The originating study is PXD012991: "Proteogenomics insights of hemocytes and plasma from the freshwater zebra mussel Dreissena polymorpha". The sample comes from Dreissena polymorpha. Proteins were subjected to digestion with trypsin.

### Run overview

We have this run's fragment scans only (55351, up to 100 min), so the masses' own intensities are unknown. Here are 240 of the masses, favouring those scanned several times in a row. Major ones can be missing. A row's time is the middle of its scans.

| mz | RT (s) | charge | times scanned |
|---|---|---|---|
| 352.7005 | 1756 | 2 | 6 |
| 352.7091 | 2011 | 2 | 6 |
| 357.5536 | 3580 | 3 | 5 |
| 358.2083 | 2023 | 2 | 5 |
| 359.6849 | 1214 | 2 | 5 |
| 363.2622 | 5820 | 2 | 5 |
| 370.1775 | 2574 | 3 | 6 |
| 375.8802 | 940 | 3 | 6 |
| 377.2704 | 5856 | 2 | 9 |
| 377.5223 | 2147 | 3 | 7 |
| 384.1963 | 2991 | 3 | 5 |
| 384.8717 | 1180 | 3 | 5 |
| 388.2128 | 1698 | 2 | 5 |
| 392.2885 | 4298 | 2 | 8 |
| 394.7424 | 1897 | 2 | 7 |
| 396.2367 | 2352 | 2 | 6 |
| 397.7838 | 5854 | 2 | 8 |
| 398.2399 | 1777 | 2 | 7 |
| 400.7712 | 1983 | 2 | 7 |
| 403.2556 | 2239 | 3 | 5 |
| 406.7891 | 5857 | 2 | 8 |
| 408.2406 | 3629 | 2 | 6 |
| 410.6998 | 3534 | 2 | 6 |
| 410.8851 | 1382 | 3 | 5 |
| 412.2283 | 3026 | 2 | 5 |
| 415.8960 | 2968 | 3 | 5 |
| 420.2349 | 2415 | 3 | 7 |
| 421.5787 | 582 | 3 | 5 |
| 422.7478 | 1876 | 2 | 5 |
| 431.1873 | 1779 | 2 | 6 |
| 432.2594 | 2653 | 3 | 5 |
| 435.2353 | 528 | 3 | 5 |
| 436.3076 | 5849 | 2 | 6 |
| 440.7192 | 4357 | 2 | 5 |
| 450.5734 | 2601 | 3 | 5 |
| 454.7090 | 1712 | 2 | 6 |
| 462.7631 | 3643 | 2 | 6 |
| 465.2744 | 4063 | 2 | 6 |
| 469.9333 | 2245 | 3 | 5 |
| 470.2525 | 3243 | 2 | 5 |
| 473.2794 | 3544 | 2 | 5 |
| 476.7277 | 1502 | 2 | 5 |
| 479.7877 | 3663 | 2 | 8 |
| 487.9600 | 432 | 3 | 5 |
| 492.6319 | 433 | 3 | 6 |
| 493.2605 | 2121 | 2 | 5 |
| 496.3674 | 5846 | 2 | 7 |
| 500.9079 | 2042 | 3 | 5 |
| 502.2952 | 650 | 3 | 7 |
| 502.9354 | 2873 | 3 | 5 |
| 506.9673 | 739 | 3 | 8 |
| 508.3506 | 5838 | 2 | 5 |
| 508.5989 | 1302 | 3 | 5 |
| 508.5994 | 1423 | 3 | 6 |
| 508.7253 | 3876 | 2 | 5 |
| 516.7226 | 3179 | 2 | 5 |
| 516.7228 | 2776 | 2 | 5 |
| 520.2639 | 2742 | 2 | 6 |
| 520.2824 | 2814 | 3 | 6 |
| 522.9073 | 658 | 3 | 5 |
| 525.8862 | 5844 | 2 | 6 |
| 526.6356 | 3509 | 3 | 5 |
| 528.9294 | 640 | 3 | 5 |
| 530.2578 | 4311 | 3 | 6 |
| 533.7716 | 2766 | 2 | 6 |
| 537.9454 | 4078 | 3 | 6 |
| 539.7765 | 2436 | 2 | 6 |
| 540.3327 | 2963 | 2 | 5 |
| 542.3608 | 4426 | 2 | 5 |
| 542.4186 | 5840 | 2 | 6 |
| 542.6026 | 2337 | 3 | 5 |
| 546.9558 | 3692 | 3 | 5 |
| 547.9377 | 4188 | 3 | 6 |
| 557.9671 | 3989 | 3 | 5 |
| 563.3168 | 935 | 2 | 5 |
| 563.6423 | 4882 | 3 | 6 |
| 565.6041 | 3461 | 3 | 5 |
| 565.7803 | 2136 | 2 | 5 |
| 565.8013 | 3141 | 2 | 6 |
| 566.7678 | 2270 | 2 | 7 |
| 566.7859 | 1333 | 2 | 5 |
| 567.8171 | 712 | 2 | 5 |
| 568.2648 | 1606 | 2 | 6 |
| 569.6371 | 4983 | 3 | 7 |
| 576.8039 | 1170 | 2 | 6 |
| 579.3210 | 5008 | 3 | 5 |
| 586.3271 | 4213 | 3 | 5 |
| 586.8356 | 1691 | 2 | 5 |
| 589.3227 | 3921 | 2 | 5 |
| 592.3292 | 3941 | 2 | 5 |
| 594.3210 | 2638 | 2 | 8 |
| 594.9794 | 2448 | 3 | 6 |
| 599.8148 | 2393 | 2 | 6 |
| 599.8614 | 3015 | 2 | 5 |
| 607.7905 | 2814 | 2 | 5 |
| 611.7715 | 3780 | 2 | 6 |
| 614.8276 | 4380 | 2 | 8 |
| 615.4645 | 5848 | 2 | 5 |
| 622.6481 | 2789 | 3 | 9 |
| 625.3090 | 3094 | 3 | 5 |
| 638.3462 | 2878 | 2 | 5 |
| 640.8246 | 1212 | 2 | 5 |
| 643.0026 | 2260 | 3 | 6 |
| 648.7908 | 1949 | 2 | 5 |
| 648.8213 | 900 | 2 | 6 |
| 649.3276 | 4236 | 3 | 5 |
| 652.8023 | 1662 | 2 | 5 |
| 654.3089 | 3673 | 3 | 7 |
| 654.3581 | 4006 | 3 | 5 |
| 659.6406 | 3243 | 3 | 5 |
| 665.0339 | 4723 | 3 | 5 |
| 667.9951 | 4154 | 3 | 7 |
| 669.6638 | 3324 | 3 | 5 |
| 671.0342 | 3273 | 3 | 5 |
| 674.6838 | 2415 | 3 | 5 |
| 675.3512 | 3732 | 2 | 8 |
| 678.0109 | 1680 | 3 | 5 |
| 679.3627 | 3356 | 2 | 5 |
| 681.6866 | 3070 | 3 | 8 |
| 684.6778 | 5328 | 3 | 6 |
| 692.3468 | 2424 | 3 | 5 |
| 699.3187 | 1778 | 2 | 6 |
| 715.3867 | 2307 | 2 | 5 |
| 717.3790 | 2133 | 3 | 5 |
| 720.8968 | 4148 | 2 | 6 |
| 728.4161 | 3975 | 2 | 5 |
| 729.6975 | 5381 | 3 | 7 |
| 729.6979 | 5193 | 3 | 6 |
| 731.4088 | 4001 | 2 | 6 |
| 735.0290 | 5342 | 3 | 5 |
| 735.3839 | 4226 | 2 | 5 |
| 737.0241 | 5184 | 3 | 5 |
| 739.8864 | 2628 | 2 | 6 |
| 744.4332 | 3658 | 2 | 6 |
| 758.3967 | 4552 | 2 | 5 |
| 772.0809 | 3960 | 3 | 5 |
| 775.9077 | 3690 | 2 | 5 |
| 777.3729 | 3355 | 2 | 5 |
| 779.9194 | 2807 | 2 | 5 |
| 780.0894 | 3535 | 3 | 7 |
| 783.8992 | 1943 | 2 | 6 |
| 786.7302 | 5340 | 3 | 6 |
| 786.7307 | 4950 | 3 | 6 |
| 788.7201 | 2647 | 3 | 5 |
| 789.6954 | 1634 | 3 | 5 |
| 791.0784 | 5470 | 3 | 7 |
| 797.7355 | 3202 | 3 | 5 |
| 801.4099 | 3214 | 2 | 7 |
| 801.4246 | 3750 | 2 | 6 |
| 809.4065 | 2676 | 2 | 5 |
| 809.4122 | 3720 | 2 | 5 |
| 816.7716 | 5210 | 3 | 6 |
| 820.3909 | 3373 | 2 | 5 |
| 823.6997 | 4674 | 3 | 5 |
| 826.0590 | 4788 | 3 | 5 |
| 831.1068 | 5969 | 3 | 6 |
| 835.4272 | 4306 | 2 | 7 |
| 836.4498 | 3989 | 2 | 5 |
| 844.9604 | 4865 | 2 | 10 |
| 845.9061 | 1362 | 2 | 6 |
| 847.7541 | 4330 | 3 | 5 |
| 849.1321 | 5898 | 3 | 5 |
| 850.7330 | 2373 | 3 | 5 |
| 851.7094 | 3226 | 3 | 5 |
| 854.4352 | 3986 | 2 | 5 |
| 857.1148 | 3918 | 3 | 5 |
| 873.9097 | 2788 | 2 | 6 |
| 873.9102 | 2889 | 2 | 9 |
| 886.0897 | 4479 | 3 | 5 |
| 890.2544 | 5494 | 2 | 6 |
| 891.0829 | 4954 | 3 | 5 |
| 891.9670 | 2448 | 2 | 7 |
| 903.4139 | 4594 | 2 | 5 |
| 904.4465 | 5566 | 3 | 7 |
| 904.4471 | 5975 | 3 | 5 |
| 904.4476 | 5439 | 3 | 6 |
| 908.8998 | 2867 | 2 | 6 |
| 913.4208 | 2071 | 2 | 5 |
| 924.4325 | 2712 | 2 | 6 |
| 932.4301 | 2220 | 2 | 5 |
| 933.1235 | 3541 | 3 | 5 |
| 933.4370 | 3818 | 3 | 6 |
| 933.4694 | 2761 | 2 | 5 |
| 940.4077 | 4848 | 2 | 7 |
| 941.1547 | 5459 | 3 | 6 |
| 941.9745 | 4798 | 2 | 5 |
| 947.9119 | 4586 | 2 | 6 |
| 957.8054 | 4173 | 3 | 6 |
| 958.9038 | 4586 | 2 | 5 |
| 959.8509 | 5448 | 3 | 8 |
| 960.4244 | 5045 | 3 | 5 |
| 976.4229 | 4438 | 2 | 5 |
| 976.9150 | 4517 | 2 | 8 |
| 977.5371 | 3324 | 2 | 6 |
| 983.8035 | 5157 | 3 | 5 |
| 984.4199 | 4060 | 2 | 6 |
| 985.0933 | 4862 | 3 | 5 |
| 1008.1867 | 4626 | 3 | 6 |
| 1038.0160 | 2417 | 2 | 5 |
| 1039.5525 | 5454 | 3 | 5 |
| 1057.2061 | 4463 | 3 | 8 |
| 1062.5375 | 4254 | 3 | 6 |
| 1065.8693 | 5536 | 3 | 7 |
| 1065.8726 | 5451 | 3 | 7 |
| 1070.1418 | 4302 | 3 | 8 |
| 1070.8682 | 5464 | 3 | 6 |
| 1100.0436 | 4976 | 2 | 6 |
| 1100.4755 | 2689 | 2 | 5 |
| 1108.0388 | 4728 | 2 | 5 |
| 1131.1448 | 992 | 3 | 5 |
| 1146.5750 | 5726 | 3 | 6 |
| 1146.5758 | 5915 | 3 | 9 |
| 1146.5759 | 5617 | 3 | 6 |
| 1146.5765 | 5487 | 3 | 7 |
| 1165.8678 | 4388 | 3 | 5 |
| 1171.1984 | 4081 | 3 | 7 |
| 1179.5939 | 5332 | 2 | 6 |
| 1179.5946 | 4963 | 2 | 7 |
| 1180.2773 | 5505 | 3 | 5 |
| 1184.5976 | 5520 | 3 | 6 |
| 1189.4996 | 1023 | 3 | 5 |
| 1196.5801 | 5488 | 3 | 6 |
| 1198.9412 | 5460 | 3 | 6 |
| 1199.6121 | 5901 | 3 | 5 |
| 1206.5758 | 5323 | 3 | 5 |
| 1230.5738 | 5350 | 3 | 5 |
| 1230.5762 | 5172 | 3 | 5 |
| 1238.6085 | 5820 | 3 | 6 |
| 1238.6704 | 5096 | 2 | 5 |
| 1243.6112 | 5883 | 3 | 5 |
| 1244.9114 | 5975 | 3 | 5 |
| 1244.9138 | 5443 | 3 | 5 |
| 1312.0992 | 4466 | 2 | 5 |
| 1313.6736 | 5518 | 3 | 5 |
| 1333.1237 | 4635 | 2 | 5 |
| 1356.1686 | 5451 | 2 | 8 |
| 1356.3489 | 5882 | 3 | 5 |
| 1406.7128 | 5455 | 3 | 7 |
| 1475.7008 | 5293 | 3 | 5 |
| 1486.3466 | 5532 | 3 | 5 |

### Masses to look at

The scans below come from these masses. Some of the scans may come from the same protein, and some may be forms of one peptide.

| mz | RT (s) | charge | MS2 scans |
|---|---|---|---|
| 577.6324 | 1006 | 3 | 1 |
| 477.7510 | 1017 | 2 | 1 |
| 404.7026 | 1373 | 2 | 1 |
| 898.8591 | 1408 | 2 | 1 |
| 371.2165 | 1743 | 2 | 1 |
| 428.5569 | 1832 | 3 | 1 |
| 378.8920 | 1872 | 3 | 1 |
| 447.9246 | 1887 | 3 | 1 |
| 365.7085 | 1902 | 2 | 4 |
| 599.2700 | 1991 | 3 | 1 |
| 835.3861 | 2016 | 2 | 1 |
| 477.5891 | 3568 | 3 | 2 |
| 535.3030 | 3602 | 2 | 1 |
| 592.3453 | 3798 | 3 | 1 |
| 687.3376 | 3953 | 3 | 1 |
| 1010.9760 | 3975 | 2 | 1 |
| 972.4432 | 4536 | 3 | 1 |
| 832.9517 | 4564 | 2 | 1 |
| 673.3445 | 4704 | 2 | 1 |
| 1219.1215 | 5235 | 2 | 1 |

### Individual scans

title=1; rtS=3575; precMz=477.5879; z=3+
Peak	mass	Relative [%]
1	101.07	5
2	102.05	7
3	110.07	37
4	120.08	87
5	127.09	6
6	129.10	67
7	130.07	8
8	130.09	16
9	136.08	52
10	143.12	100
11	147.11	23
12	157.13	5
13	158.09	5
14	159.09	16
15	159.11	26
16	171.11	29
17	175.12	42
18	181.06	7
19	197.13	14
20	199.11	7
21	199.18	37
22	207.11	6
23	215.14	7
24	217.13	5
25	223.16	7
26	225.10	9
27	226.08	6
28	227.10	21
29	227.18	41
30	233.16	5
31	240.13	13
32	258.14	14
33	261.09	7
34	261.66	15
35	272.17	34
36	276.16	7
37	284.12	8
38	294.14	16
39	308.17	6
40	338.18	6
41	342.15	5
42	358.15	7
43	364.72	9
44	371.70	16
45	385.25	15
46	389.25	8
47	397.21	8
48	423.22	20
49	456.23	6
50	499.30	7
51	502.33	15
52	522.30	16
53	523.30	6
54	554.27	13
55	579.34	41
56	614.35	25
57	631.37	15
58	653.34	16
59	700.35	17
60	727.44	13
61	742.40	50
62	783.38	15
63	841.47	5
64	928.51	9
Assignment: QNLFSVYGHIPR - 99%
Assignments:
175.12  y1
272.17  y2
385.25  y3
261.66  y4²⁺
579.34  y5
742.40  y6
371.70  y6²⁺
841.47  y7
928.51  y8
158.09  y1-NH3
225.10  b2-H2O
226.08  b2-NH3
338.18  b3-H2O
101.07  a1
308.17  int GHI
358.15  int YGH
110.07  imm H
120.08  imm F
136.08  imm Y

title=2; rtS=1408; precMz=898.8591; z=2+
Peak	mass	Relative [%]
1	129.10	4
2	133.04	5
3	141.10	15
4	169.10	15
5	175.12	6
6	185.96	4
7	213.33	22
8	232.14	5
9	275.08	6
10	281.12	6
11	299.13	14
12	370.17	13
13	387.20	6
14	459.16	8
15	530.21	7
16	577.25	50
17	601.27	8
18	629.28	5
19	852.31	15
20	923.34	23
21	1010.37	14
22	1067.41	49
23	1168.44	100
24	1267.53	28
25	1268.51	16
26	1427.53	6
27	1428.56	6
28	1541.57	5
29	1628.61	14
Assignment: APSNC[Carbamidomethyl]VTGSAC[Carbamidomethyl]DGC[Carbamidomethyl]GAGR - 99%
Assignments:
175.12  y1
232.14  y2
577.25  y6
852.31  y8
923.34  y9
1010.37  y10
1067.41  y11
1168.44  y12
1267.53  y13
1427.53  y14
1541.57  y15
1628.61  y16
169.10  b2
370.17  b4
530.21  b5
629.28  b6
141.10  a2
275.08  int NC[Carbamidomethyl]
281.12  int PSN-H2O
299.13  int PSN
459.16  int PSNC[Carbamidomethyl]
133.04  imm C(cam)

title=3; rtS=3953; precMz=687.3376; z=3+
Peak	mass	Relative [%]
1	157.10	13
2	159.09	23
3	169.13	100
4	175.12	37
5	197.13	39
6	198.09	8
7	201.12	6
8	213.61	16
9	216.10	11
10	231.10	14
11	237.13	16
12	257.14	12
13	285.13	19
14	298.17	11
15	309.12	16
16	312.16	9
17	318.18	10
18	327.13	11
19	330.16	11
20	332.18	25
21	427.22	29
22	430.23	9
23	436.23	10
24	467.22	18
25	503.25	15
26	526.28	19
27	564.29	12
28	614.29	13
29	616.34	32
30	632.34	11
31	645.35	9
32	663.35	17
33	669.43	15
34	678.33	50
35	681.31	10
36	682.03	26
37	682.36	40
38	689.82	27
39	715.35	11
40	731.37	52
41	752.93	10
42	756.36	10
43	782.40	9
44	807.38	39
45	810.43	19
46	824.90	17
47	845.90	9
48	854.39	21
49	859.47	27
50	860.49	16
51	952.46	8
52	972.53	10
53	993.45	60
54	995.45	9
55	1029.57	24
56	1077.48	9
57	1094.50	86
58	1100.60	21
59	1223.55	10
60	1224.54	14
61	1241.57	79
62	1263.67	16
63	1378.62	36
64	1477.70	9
Assignment: GVPVTEVHFTWENQNFR - 99%
Assignments:
175.12  y1
436.23  y3
564.29  y4
678.33  y5
807.38  y6
993.45  y7
1094.50  y8
1241.57  y9
1378.62  y10
689.82  y10²⁺
1477.70  y11
854.39  y13²⁺
952.46  y15²⁺
157.10  b2
1077.48  y8-NH3
1223.55  y9-H2O
1224.54  y9-NH3
169.13  int VP-CO
197.13  int VP
201.12  int VT
231.10  int TE
237.13  int VH
257.14  int HF-CO
285.13  int HF
298.17  int PVT
312.16  int VTE-H2O
330.16  int VTE
427.22  int PVTE
467.22  int TEVH
526.28  int PVTEV
663.35  int PVTEVH
159.09  imm W

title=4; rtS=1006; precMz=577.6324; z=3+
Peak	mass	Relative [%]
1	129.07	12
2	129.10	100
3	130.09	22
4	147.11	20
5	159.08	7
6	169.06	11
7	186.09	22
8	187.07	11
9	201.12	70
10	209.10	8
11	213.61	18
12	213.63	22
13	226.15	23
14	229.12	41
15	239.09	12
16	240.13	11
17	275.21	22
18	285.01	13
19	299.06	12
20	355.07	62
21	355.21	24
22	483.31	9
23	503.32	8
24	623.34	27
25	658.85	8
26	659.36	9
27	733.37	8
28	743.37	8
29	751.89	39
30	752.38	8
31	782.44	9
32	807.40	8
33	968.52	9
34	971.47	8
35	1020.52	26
Assignment: VEADAPKTEGETVEKK - 90%
Assignments:
147.11  y1
275.21  y2
503.32  y4
1020.52  y9
623.34  y11²⁺
658.85  y12²⁺
751.89  y14²⁺
229.12  b2
129.10  y1-H2O
130.09  y1-NH3
743.37  y14-NH3²⁺
807.40  y15-H2O²⁺
201.12  a2
159.08  int AD-CO
187.07  int AD
226.15  int PK

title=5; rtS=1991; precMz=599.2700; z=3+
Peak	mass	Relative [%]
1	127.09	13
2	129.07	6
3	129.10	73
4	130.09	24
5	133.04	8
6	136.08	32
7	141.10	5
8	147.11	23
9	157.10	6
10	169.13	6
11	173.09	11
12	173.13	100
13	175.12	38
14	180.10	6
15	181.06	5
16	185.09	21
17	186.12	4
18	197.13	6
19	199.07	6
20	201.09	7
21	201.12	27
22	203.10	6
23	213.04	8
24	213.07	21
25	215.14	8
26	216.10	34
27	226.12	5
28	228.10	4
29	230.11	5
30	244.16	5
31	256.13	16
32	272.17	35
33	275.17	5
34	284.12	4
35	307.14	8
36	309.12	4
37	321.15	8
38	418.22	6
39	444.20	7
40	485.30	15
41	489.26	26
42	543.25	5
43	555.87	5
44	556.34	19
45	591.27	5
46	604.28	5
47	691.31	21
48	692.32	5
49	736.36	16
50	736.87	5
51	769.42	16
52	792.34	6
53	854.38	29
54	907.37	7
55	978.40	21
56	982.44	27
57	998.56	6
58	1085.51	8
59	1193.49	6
Assignment: SLTTAESQADNSFHC[Carbamidomethyl]K - 99%
Assignments:
147.11  y1
307.14  y2
444.20  y3
591.27  y4
792.34  y6
907.37  y7
978.40  y8
1193.49  y10
201.12  b2
129.10  y1-H2O
130.09  y1-NH3
173.13  a2
133.04  imm C(cam)

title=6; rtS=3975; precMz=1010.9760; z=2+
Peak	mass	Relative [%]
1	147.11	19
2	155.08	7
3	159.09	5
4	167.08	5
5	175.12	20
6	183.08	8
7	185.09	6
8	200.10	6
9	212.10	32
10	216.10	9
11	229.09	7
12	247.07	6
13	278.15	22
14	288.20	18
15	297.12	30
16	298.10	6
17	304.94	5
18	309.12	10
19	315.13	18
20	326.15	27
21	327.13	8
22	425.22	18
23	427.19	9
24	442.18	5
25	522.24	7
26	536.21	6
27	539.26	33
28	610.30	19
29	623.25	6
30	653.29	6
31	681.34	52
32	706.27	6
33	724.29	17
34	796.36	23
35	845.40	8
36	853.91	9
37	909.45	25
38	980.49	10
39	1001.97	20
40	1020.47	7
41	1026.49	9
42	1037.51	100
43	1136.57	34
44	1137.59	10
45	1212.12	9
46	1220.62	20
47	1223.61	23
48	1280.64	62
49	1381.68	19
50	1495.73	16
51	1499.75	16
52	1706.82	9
Assignment: QADPNNTGSVGALDAANFMK - 99%
Assignments:
147.11  y1
278.15  y2
425.22  y3
539.26  y4
610.30  y5
681.34  y6
796.36  y7
909.45  y8
980.49  y9
1037.51  y10
1136.57  y11
1223.61  y12
1280.64  y13
1381.68  y14
1495.73  y15
1706.82  y17
853.91  y17²⁺
200.10  b2
315.13  b3
522.24  y4-NH3
1020.47  y10-NH3
845.40  y17-NH3²⁺
183.08  b2-NH3
297.12  b3-H2O
298.10  b3-NH3
724.29  b7-NH3
1001.97  p-H2O²⁺
212.10  int PN
216.10  int NT
229.09  int NN
326.15  int PNN
327.13  int DPN
427.19  int PNNT

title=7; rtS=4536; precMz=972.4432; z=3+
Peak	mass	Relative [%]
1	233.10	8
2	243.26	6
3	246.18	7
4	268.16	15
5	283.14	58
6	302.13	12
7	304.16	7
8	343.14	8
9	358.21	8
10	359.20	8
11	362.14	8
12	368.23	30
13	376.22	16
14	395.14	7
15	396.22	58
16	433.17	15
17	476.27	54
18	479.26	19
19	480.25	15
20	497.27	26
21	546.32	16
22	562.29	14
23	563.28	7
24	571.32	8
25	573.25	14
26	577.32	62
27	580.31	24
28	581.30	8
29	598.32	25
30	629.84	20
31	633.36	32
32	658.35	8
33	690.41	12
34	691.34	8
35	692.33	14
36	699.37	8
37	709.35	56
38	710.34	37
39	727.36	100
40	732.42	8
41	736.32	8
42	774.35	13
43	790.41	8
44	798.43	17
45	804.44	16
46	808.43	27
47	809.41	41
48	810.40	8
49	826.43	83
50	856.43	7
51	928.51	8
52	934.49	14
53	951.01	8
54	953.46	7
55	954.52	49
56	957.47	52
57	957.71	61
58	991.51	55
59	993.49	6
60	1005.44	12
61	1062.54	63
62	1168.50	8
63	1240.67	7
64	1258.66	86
Assignment: MTEAPLMC[Carbamidomethyl]AYC[Carbamidomethyl]VTEPVAGSDVSGIQTK - 90%
Assignments:
376.22  y3
546.32  y5
633.36  y6
732.42  y7
934.49  y9
991.51  y10
1062.54  y11
1258.66  y13
629.84  y13²⁺
233.10  b2
362.14  b3
433.17  b4
774.35  b7
1168.50  b10
358.21  y3-H2O
359.20  y3-NH3
1240.67  y13-H2O
268.16  int PVA
302.13  int TEA
395.14  int C[Carbamidomethyl]AY
573.25  int PLMC[Carbamidomethyl]A
736.32  int PLMC[Carbamidomethyl]AY

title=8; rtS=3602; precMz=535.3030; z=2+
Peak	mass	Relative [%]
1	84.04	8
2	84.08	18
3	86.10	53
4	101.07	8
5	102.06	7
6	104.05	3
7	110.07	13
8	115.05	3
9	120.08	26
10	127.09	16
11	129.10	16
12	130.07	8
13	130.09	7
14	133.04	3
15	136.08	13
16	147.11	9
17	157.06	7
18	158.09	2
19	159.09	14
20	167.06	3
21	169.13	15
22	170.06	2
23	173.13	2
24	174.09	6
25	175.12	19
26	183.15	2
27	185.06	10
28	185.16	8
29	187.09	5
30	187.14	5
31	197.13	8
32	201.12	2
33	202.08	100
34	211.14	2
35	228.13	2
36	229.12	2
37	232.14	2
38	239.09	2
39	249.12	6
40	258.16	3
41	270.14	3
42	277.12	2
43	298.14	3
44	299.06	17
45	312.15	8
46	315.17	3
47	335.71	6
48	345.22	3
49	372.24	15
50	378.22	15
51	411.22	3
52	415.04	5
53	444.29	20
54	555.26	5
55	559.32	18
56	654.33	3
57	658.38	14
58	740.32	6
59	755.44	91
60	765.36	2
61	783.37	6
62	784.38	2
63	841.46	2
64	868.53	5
Assignment: SNLPVDVLGR - 99%
Assignments:
175.12  y1
232.14  y2
345.22  y3
444.29  y4
559.32  y5
658.38  y6
755.44  y7
378.22  y7²⁺
868.53  y8
202.08  b2
315.17  b3
158.09  y1-NH3
185.06  b2-NH3
298.14  b3-NH3
174.09  a2
169.13  int PV-CO
183.15  int LP-CO
197.13  int PV
211.14  int LP
228.13  int NL
312.15  int PVD
411.22  int PVDV
86.10  imm L/I

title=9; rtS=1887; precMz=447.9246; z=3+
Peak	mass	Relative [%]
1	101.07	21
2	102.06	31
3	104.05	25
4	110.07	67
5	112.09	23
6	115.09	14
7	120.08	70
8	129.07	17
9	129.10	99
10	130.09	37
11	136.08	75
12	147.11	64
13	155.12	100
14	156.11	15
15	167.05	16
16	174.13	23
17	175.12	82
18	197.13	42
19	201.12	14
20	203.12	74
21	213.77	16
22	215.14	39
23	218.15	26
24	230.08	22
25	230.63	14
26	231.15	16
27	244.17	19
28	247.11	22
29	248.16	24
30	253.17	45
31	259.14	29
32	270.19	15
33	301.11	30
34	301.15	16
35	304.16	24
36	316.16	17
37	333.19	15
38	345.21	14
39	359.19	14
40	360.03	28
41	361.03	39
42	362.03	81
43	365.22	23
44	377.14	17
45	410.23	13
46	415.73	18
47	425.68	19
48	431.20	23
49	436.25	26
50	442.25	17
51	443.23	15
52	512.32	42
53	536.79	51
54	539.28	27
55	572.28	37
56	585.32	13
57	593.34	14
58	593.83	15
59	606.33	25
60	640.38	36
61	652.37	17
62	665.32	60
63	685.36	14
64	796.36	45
Assignment: LRLEQIERER - 99%
Assignments:
175.12  y1
304.16  y2
230.63  y3²⁺
415.73  y6²⁺
536.79  y8²⁺
410.23  y9³⁺
270.19  b2
512.32  b4
640.38  b5
443.23  y3-NH3
572.28  y4-NH3
685.36  y5-NH3
606.33  y9-NH3²⁺
253.17  b2-NH3
442.25  p-NH3³⁺
101.07  imm Q
102.06  imm E
112.09  imm R-NH3
Another precursor seems to contribute: VMNDAFAK (2+), giving y1 147.11, y2 218.15, y3 365.22, y4 436.25, y6 665.32, y7 796.36

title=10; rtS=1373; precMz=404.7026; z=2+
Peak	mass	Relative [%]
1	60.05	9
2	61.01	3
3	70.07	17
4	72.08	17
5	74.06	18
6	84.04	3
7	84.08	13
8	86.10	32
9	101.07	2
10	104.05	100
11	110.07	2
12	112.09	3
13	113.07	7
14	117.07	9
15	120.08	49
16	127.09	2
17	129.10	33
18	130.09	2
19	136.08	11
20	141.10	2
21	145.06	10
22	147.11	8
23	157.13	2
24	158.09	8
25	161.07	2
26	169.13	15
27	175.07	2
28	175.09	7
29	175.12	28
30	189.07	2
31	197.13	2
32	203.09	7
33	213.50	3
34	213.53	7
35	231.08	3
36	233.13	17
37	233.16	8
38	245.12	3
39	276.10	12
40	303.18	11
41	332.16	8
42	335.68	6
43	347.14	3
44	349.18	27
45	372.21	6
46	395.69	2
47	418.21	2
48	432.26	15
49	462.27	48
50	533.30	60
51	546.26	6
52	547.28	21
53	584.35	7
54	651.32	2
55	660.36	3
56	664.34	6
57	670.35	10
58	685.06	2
Assignment: SGMALSSR - 99%
Assignments:
175.12  y1
349.18  y3
462.27  y4
533.30  y5
664.34  y6
145.06  b2
276.10  b3
347.14  b4
158.09  y1-NH3
245.12  y2-NH3
332.16  y3-NH3
60.05  a1
117.07  a2
395.69  p-H2O²⁺
161.07  int GM-CO
175.07  int SS
175.09  int MA-CO
189.07  int GM
203.09  int MA
86.10  imm L/I
104.05  imm M
112.09  imm R-NH3

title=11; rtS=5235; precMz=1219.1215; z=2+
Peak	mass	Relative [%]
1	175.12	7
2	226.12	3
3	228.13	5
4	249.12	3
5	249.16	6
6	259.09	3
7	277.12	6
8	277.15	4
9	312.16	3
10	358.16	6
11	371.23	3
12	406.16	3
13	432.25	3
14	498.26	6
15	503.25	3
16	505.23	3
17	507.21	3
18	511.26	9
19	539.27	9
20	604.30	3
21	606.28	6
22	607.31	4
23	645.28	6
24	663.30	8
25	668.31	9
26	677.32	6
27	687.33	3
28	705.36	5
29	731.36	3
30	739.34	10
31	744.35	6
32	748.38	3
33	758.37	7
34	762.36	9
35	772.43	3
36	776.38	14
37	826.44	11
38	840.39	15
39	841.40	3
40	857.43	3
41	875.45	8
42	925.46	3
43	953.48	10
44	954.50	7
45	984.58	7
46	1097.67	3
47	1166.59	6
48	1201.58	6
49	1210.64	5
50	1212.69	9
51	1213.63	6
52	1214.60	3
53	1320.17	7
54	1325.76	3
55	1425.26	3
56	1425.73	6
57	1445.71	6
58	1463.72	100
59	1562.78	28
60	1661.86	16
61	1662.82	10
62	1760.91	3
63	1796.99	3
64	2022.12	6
Assignment: GITFEEVVVPAENVLTAEGMGFK - 90%
Assignments:
539.27  y5
668.31  y6
739.34  y7
840.39  y8
953.48  y9
1166.59  y11
1463.72  y14
1562.78  y15
1661.86  y16
1760.91  y17
677.32  b6
776.38  b7
875.45  b8
277.15  y2-NH3
1445.71  y14-H2O
758.37  b7-H2O
857.43  b8-H2O
249.12  int TF
259.09  int EE
277.12  int FE
358.16  int EEV
505.23  int FEEV
507.21  int TFEE

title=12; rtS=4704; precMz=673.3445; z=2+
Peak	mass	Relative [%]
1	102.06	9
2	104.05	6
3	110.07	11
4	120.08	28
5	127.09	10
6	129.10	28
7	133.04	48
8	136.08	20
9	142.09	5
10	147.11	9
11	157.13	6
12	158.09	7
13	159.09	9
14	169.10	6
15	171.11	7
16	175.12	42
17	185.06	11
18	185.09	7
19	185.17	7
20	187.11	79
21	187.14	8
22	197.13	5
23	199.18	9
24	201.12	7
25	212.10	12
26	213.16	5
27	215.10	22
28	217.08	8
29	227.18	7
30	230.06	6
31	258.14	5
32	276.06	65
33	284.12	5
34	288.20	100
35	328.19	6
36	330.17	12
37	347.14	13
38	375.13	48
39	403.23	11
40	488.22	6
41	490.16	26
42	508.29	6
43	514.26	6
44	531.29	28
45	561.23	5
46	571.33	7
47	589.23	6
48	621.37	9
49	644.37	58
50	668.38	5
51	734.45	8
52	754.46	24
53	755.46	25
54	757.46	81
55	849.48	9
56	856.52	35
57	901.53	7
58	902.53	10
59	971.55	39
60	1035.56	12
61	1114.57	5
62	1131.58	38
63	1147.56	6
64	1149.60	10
Assignment: DVC[Carbamidomethyl]DVLLQDIR - 99%
Assignments:
175.12  y1
288.20  y2
403.23  y3
531.29  y4
644.37  y5
757.46  y6
856.52  y7
971.55  y8
1131.58  y9
215.10  b2
375.13  b3
490.16  b4
589.23  b5
158.09  y1-NH3
514.26  y4-NH3
187.11  a2
347.14  a3
561.23  a5
185.17  int VL-CO
199.18  int LL-CO
213.16  int VL
227.18  int LL
276.06  int C[Carbamidomethyl]D
328.19  int DVL
488.22  int C[Carbamidomethyl]DVL
133.04  imm C(cam)

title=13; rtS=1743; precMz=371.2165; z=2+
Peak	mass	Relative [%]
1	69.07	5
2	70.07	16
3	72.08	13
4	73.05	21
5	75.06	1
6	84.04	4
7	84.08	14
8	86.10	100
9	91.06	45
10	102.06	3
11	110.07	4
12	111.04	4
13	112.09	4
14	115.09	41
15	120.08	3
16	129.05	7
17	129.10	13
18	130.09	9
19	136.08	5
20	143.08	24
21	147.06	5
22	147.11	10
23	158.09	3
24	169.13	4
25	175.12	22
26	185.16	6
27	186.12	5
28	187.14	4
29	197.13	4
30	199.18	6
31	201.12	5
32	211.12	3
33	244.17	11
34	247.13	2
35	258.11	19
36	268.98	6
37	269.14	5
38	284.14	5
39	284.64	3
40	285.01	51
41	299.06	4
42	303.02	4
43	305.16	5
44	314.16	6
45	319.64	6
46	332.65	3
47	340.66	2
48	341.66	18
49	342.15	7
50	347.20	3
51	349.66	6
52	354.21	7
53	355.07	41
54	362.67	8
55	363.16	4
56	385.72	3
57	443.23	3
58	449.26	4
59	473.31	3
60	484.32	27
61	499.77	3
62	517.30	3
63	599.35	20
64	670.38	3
Assignment: AADLPVR - 90%
Assignments:
175.12  y1
484.32  y4
599.35  y5
670.38  y6
143.08  b2
258.11  b3
158.09  y1-NH3
354.21  y3-NH3
115.09  a2
169.13  int PV-CO
197.13  int PV
70.07  imm P
72.08  imm V
86.10  imm L/I
112.09  imm R-NH3

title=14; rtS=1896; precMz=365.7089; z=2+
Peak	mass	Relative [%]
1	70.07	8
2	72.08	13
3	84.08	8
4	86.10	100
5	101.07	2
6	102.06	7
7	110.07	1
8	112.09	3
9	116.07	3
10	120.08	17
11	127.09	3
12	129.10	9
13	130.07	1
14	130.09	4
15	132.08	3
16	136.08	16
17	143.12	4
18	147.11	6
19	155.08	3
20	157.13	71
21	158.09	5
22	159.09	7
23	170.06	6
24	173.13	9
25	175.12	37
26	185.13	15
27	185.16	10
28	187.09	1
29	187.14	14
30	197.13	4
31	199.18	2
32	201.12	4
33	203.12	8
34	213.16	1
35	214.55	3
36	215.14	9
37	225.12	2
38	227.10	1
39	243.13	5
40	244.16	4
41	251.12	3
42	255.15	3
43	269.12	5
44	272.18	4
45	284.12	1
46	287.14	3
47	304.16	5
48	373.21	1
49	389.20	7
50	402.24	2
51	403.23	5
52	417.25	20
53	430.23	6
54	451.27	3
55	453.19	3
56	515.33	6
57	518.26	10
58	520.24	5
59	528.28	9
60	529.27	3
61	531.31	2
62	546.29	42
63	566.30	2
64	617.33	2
Assignment: LAEGNVK - 40%; else none of these - 60%
Assignments:
147.11  y1
417.25  y4
546.29  y5
185.13  b2
129.10  y1-H2O
130.09  y1-NH3
528.28  y5-H2O
566.30  b6-H2O
157.13  a2
72.08  imm V
84.08  imm K-NH3
86.10  imm L/I
102.06  imm E

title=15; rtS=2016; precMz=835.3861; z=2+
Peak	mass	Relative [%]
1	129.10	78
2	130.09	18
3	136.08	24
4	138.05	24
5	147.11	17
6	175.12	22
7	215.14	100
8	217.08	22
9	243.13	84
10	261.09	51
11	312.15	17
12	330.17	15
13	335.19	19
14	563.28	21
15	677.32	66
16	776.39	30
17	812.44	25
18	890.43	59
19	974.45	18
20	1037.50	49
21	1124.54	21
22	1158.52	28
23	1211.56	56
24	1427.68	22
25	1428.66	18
Assignment: IESESSFNVNNNTSK - 99%
Assignments:
147.11  y1
335.19  y3
563.28  y5
677.32  y6
776.39  y7
890.43  y8
1037.50  y9
1124.54  y10
1211.56  y11
243.13  b2
330.17  b3
129.10  y1-H2O
130.09  y1-NH3
312.15  b3-H2O
215.14  a2
217.08  int ES

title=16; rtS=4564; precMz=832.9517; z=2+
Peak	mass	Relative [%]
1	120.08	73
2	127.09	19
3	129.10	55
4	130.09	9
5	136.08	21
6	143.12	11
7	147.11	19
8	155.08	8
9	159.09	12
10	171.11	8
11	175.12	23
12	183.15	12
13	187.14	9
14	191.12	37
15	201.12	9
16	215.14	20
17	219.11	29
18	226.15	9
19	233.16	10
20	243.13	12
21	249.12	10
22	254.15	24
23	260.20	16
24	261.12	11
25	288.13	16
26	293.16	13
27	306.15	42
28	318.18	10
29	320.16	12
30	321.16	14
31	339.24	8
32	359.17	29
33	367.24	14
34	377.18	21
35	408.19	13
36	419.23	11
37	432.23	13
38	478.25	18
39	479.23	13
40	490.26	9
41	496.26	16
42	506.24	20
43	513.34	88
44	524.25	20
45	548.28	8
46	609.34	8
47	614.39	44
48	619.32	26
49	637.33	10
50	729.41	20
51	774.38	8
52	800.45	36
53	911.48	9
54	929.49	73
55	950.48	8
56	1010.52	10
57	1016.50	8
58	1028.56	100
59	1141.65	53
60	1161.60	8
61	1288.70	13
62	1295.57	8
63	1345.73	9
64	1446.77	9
Assignment: AFTGFIVEADTPGVIK - 99%
Assignments:
147.11  y1
260.20  y2
513.34  y5
614.39  y6
729.41  y7
800.45  y8
929.49  y9
1028.56  y10
1141.65  y11
1288.70  y12
1345.73  y13
1446.77  y14
219.11  b2
320.16  b3
377.18  b4
524.25  b5
637.33  b6
129.10  y1-H2O
130.09  y1-NH3
911.48  y9-H2O
359.17  b4-H2O
506.24  b5-H2O
619.32  b6-H2O
191.12  a2
496.26  a5
609.34  a6
127.09  int PG-CO
155.08  int PG
249.12  int FT
254.15  int PGV
288.13  int FTG-H2O
306.15  int FTG
318.18  int GFI
367.24  int PGVI
419.23  int TGFI
120.08  imm F

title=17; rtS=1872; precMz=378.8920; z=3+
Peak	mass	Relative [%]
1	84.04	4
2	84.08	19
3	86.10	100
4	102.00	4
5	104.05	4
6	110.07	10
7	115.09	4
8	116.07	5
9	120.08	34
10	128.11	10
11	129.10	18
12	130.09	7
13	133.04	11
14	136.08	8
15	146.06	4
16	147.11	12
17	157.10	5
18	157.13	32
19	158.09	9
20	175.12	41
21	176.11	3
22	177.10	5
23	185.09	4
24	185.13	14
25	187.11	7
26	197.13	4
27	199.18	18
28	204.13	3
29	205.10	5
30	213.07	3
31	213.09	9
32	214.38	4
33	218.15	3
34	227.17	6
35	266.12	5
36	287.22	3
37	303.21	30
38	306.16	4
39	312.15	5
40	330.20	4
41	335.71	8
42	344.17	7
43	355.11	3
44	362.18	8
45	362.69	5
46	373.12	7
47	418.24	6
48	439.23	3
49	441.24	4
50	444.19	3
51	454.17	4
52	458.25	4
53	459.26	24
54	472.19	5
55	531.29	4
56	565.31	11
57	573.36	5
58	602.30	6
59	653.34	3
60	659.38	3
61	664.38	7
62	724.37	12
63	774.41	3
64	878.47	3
Assignment: ALLIAGHPGTGK - 99%
Assignments:
147.11  y1
204.13  y2
459.26  y5
653.34  y7
724.37  y8
362.69  y8²⁺
185.13  b2
129.10  y1-H2O
130.09  y1-NH3
187.11  y2-NH3
441.24  y5-H2O
157.13  a2
266.12  int AGH
84.08  imm K-NH3
86.10  imm L/I
110.07  imm H
Another precursor seems to contribute: C[Carbamidomethyl]PDVVFDKR (3+), giving y1 175.12, y2 303.21, b3 373.12, y3 418.24, b4 472.19, y4 565.31, y5 664.38, y7 878.47

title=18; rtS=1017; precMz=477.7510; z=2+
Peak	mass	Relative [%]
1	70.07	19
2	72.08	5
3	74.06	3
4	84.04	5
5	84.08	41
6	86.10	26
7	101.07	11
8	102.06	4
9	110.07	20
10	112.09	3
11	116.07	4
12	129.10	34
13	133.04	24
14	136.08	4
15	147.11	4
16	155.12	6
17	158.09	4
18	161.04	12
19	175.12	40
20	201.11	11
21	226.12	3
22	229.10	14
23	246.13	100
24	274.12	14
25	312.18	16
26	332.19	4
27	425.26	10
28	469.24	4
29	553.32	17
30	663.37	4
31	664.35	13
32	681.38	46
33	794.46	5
Assignment: C[Carbamidomethyl]IQQLHR - 99%
Assignments:
175.12  y1
312.18  y2
425.26  y3
553.32  y4
681.38  y5
794.46  y6
274.12  b2
158.09  y1-NH3
664.35  y5-NH3
133.04  a1
246.13  a2
469.24  p-NH3²⁺
84.04  imm Q-NH3
86.10  imm L/I
101.07  imm Q
110.07  imm H
112.09  imm R-NH3

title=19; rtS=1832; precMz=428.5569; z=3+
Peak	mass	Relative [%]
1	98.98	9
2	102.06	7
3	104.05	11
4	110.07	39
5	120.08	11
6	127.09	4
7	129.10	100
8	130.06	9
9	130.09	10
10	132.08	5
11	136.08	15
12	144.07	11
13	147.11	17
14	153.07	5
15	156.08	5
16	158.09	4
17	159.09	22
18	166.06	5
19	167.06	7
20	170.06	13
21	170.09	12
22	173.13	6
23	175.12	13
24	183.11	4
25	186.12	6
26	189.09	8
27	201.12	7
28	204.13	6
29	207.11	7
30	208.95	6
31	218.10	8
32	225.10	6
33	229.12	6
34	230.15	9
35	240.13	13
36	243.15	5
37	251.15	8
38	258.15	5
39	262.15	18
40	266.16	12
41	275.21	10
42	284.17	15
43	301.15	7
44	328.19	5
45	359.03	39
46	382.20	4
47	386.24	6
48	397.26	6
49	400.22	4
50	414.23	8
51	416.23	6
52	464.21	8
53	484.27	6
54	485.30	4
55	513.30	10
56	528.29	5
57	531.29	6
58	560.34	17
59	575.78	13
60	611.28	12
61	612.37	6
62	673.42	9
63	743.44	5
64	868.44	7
Assignment: TKWPNEMIHK - 99%
Assignments:
147.11  y1
284.17  y2
397.26  y3
528.29  y4
230.15  b2
416.23  b3
129.10  y1-H2O
130.09  y1-NH3
266.16  y2-H2O
102.06  imm E
104.05  imm M
110.07  imm H
159.09  imm W

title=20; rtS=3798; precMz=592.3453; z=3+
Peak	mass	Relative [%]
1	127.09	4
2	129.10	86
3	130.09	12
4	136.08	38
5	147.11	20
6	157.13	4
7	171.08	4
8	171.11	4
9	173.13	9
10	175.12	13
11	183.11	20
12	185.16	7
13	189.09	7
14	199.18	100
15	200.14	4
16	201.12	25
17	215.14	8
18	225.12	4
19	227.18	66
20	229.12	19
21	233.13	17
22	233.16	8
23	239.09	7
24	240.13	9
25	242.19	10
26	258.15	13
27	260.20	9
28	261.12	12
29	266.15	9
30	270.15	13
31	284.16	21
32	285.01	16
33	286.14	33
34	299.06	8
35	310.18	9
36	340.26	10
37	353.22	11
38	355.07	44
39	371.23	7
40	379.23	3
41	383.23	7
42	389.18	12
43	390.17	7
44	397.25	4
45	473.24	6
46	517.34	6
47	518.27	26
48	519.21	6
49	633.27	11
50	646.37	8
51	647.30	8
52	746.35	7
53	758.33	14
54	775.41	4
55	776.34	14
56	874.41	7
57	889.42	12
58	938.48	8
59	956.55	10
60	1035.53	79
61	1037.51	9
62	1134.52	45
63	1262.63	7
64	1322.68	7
Assignment: LLIISTVPYEEKEIK - 99%
Assignments:
147.11  y1
260.20  y2
517.34  y4
646.37  y5
775.41  y6
938.48  y7
1035.53  y8
518.27  y8²⁺
1322.68  y11
227.18  b2
340.26  b3
129.10  y1-H2O
130.09  y1-NH3
242.19  y2-H2O
371.23  y3-H2O
199.18  a2
390.17  int PYE
519.21  int PYEE
647.30  int PYEEK
136.08  imm Y
Another precursor seems to contribute: LDGLIKPYQLC[Carbamidomethyl]YYK (3+), giving b2 229.12, b3 286.14, y2 310.18, y3 473.24, y4 633.27, y5 746.35, y6 874.41, y8 1134.52, y9 1262.63

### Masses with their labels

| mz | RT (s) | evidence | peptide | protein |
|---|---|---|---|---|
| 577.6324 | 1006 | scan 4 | VEADAPKTEGETVEKK | Uncharacterized protein (A0A9D4RBN7) |
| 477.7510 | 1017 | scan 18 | C[Carbamidomethyl]IQQLHR | Uncharacterized protein (A0A9D4RBN7) |
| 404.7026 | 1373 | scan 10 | SGMALSSR | Uncharacterized protein (A0A9D4BMS3) |
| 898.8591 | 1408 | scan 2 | APSNC[Carbamidomethyl]VTGSAC[Carbamidomethyl]DGC[Carbamidomethyl]GAGR | Uncharacterized protein (A0A9D4BMS3) |
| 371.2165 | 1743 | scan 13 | AADLPVR | Uncharacterized protein (A0A9D4RBN7) |
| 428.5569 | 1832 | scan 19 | TKWPNEMIHK | Uncharacterized protein (A0A9D4R9R3) |
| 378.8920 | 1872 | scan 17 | ALLIAGHPGTGK | RuvB-like helicase (A0A9D4CNQ9) |
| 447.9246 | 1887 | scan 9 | LRLEQIERER | Uncharacterized protein (A0A9D4RBN7) |
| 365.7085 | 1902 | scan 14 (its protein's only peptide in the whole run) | LAEGNVK (only a guess) | NACHT domain-containing protein (A0A9D4E2R5), if the peptide is right (rests on one peptide) |
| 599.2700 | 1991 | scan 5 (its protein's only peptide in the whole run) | SLTTAESQADNSFHC[Carbamidomethyl]K | RanBP-type and C3HC4-type zinc finger-containing protein 1 (A0A9D4E611) (rests on one peptide) |
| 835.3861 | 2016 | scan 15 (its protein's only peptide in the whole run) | IESESSFNVNNNTSK | Breast cancer anti-estrogen resistance protein 3 (A0A9D4FEZ8) (rests on one peptide) |
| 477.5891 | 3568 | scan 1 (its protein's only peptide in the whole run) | QNLFSVYGHIPR | Dedicator of cytokinesis protein 9 (A0A9D4JDN0) (rests on one peptide) |
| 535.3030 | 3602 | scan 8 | SNLPVDVLGR | Epidermal growth factor receptor substrate 15-like 1 (A0A9D4L0A7) |
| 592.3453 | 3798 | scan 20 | LLIISTVPYEEKEIK | RuvB-like helicase (A0A9D4CNQ9) |
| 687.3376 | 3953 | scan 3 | GVPVTEVHFTWENQNFR | Uncharacterized protein (A0A9D4R9R3) |
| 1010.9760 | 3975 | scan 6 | QADPNNTGSVGALDAANFMK | Epidermal growth factor receptor substrate 15-like 1 (A0A9D4L0A7) |
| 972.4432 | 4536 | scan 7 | MTEAPLMC[Carbamidomethyl]AYC[Carbamidomethyl]VTEPVAGSDVSGIQTK | Medium-chain specific acyl-CoA dehydrogenase, mitochondrial (A0A9D4IKW3) |
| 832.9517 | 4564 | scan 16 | AFTGFIVEADTPGVIK | Medium-chain specific acyl-CoA dehydrogenase, mitochondrial (A0A9D4IKW3) |
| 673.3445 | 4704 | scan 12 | DVC[Carbamidomethyl]DVLLQDIR | Uncharacterized protein (A0A9D4DXH5) |
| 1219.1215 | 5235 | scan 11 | GITFEEVVVPAENVLTAEGMGFK | Medium-chain specific acyl-CoA dehydrogenase, mitochondrial (A0A9D4IKW3) |

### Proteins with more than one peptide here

- Scans 2 and 10: 2 peptides of Uncharacterized protein (DPMN_076850, A0A9D4BMS3). These scans cover residues 22-39 and 119-126 of its 135 residues.
- Scans 3 and 19: 2 peptides of Uncharacterized protein (DPMN_023267, A0A9D4R9R3). These scans cover residues 28-37 and 44-60 of its 86 residues.
- Scans 4, 9, 13 and 18: 4 peptides of Uncharacterized protein (DPMN_025240, A0A9D4RBN7). These scans cover residues 412-418, 605-620, 721-730 and 830-836 of its 1111 residues.
- Scans 6 and 8: 2 peptides of Epidermal growth factor receptor substrate 15-like 1 (DPMN_091690, A0A9D4L0A7). These scans cover residues 24-43 and 155-164 of its 460 residues.
- Scans 7, 11 and 16: 3 peptides of Medium-chain specific acyl-CoA dehydrogenase, mitochondrial (DPMN_179568, A0A9D4IKW3). These scans cover residues 151-177, 220-235 and 251-273 of its 423 residues.
- Scans 17 and 20: 2 peptides of RuvB-like helicase (DPMN_053631, A0A9D4CNQ9). These scans cover residues 71-82 and 353-367 of its 465 residues.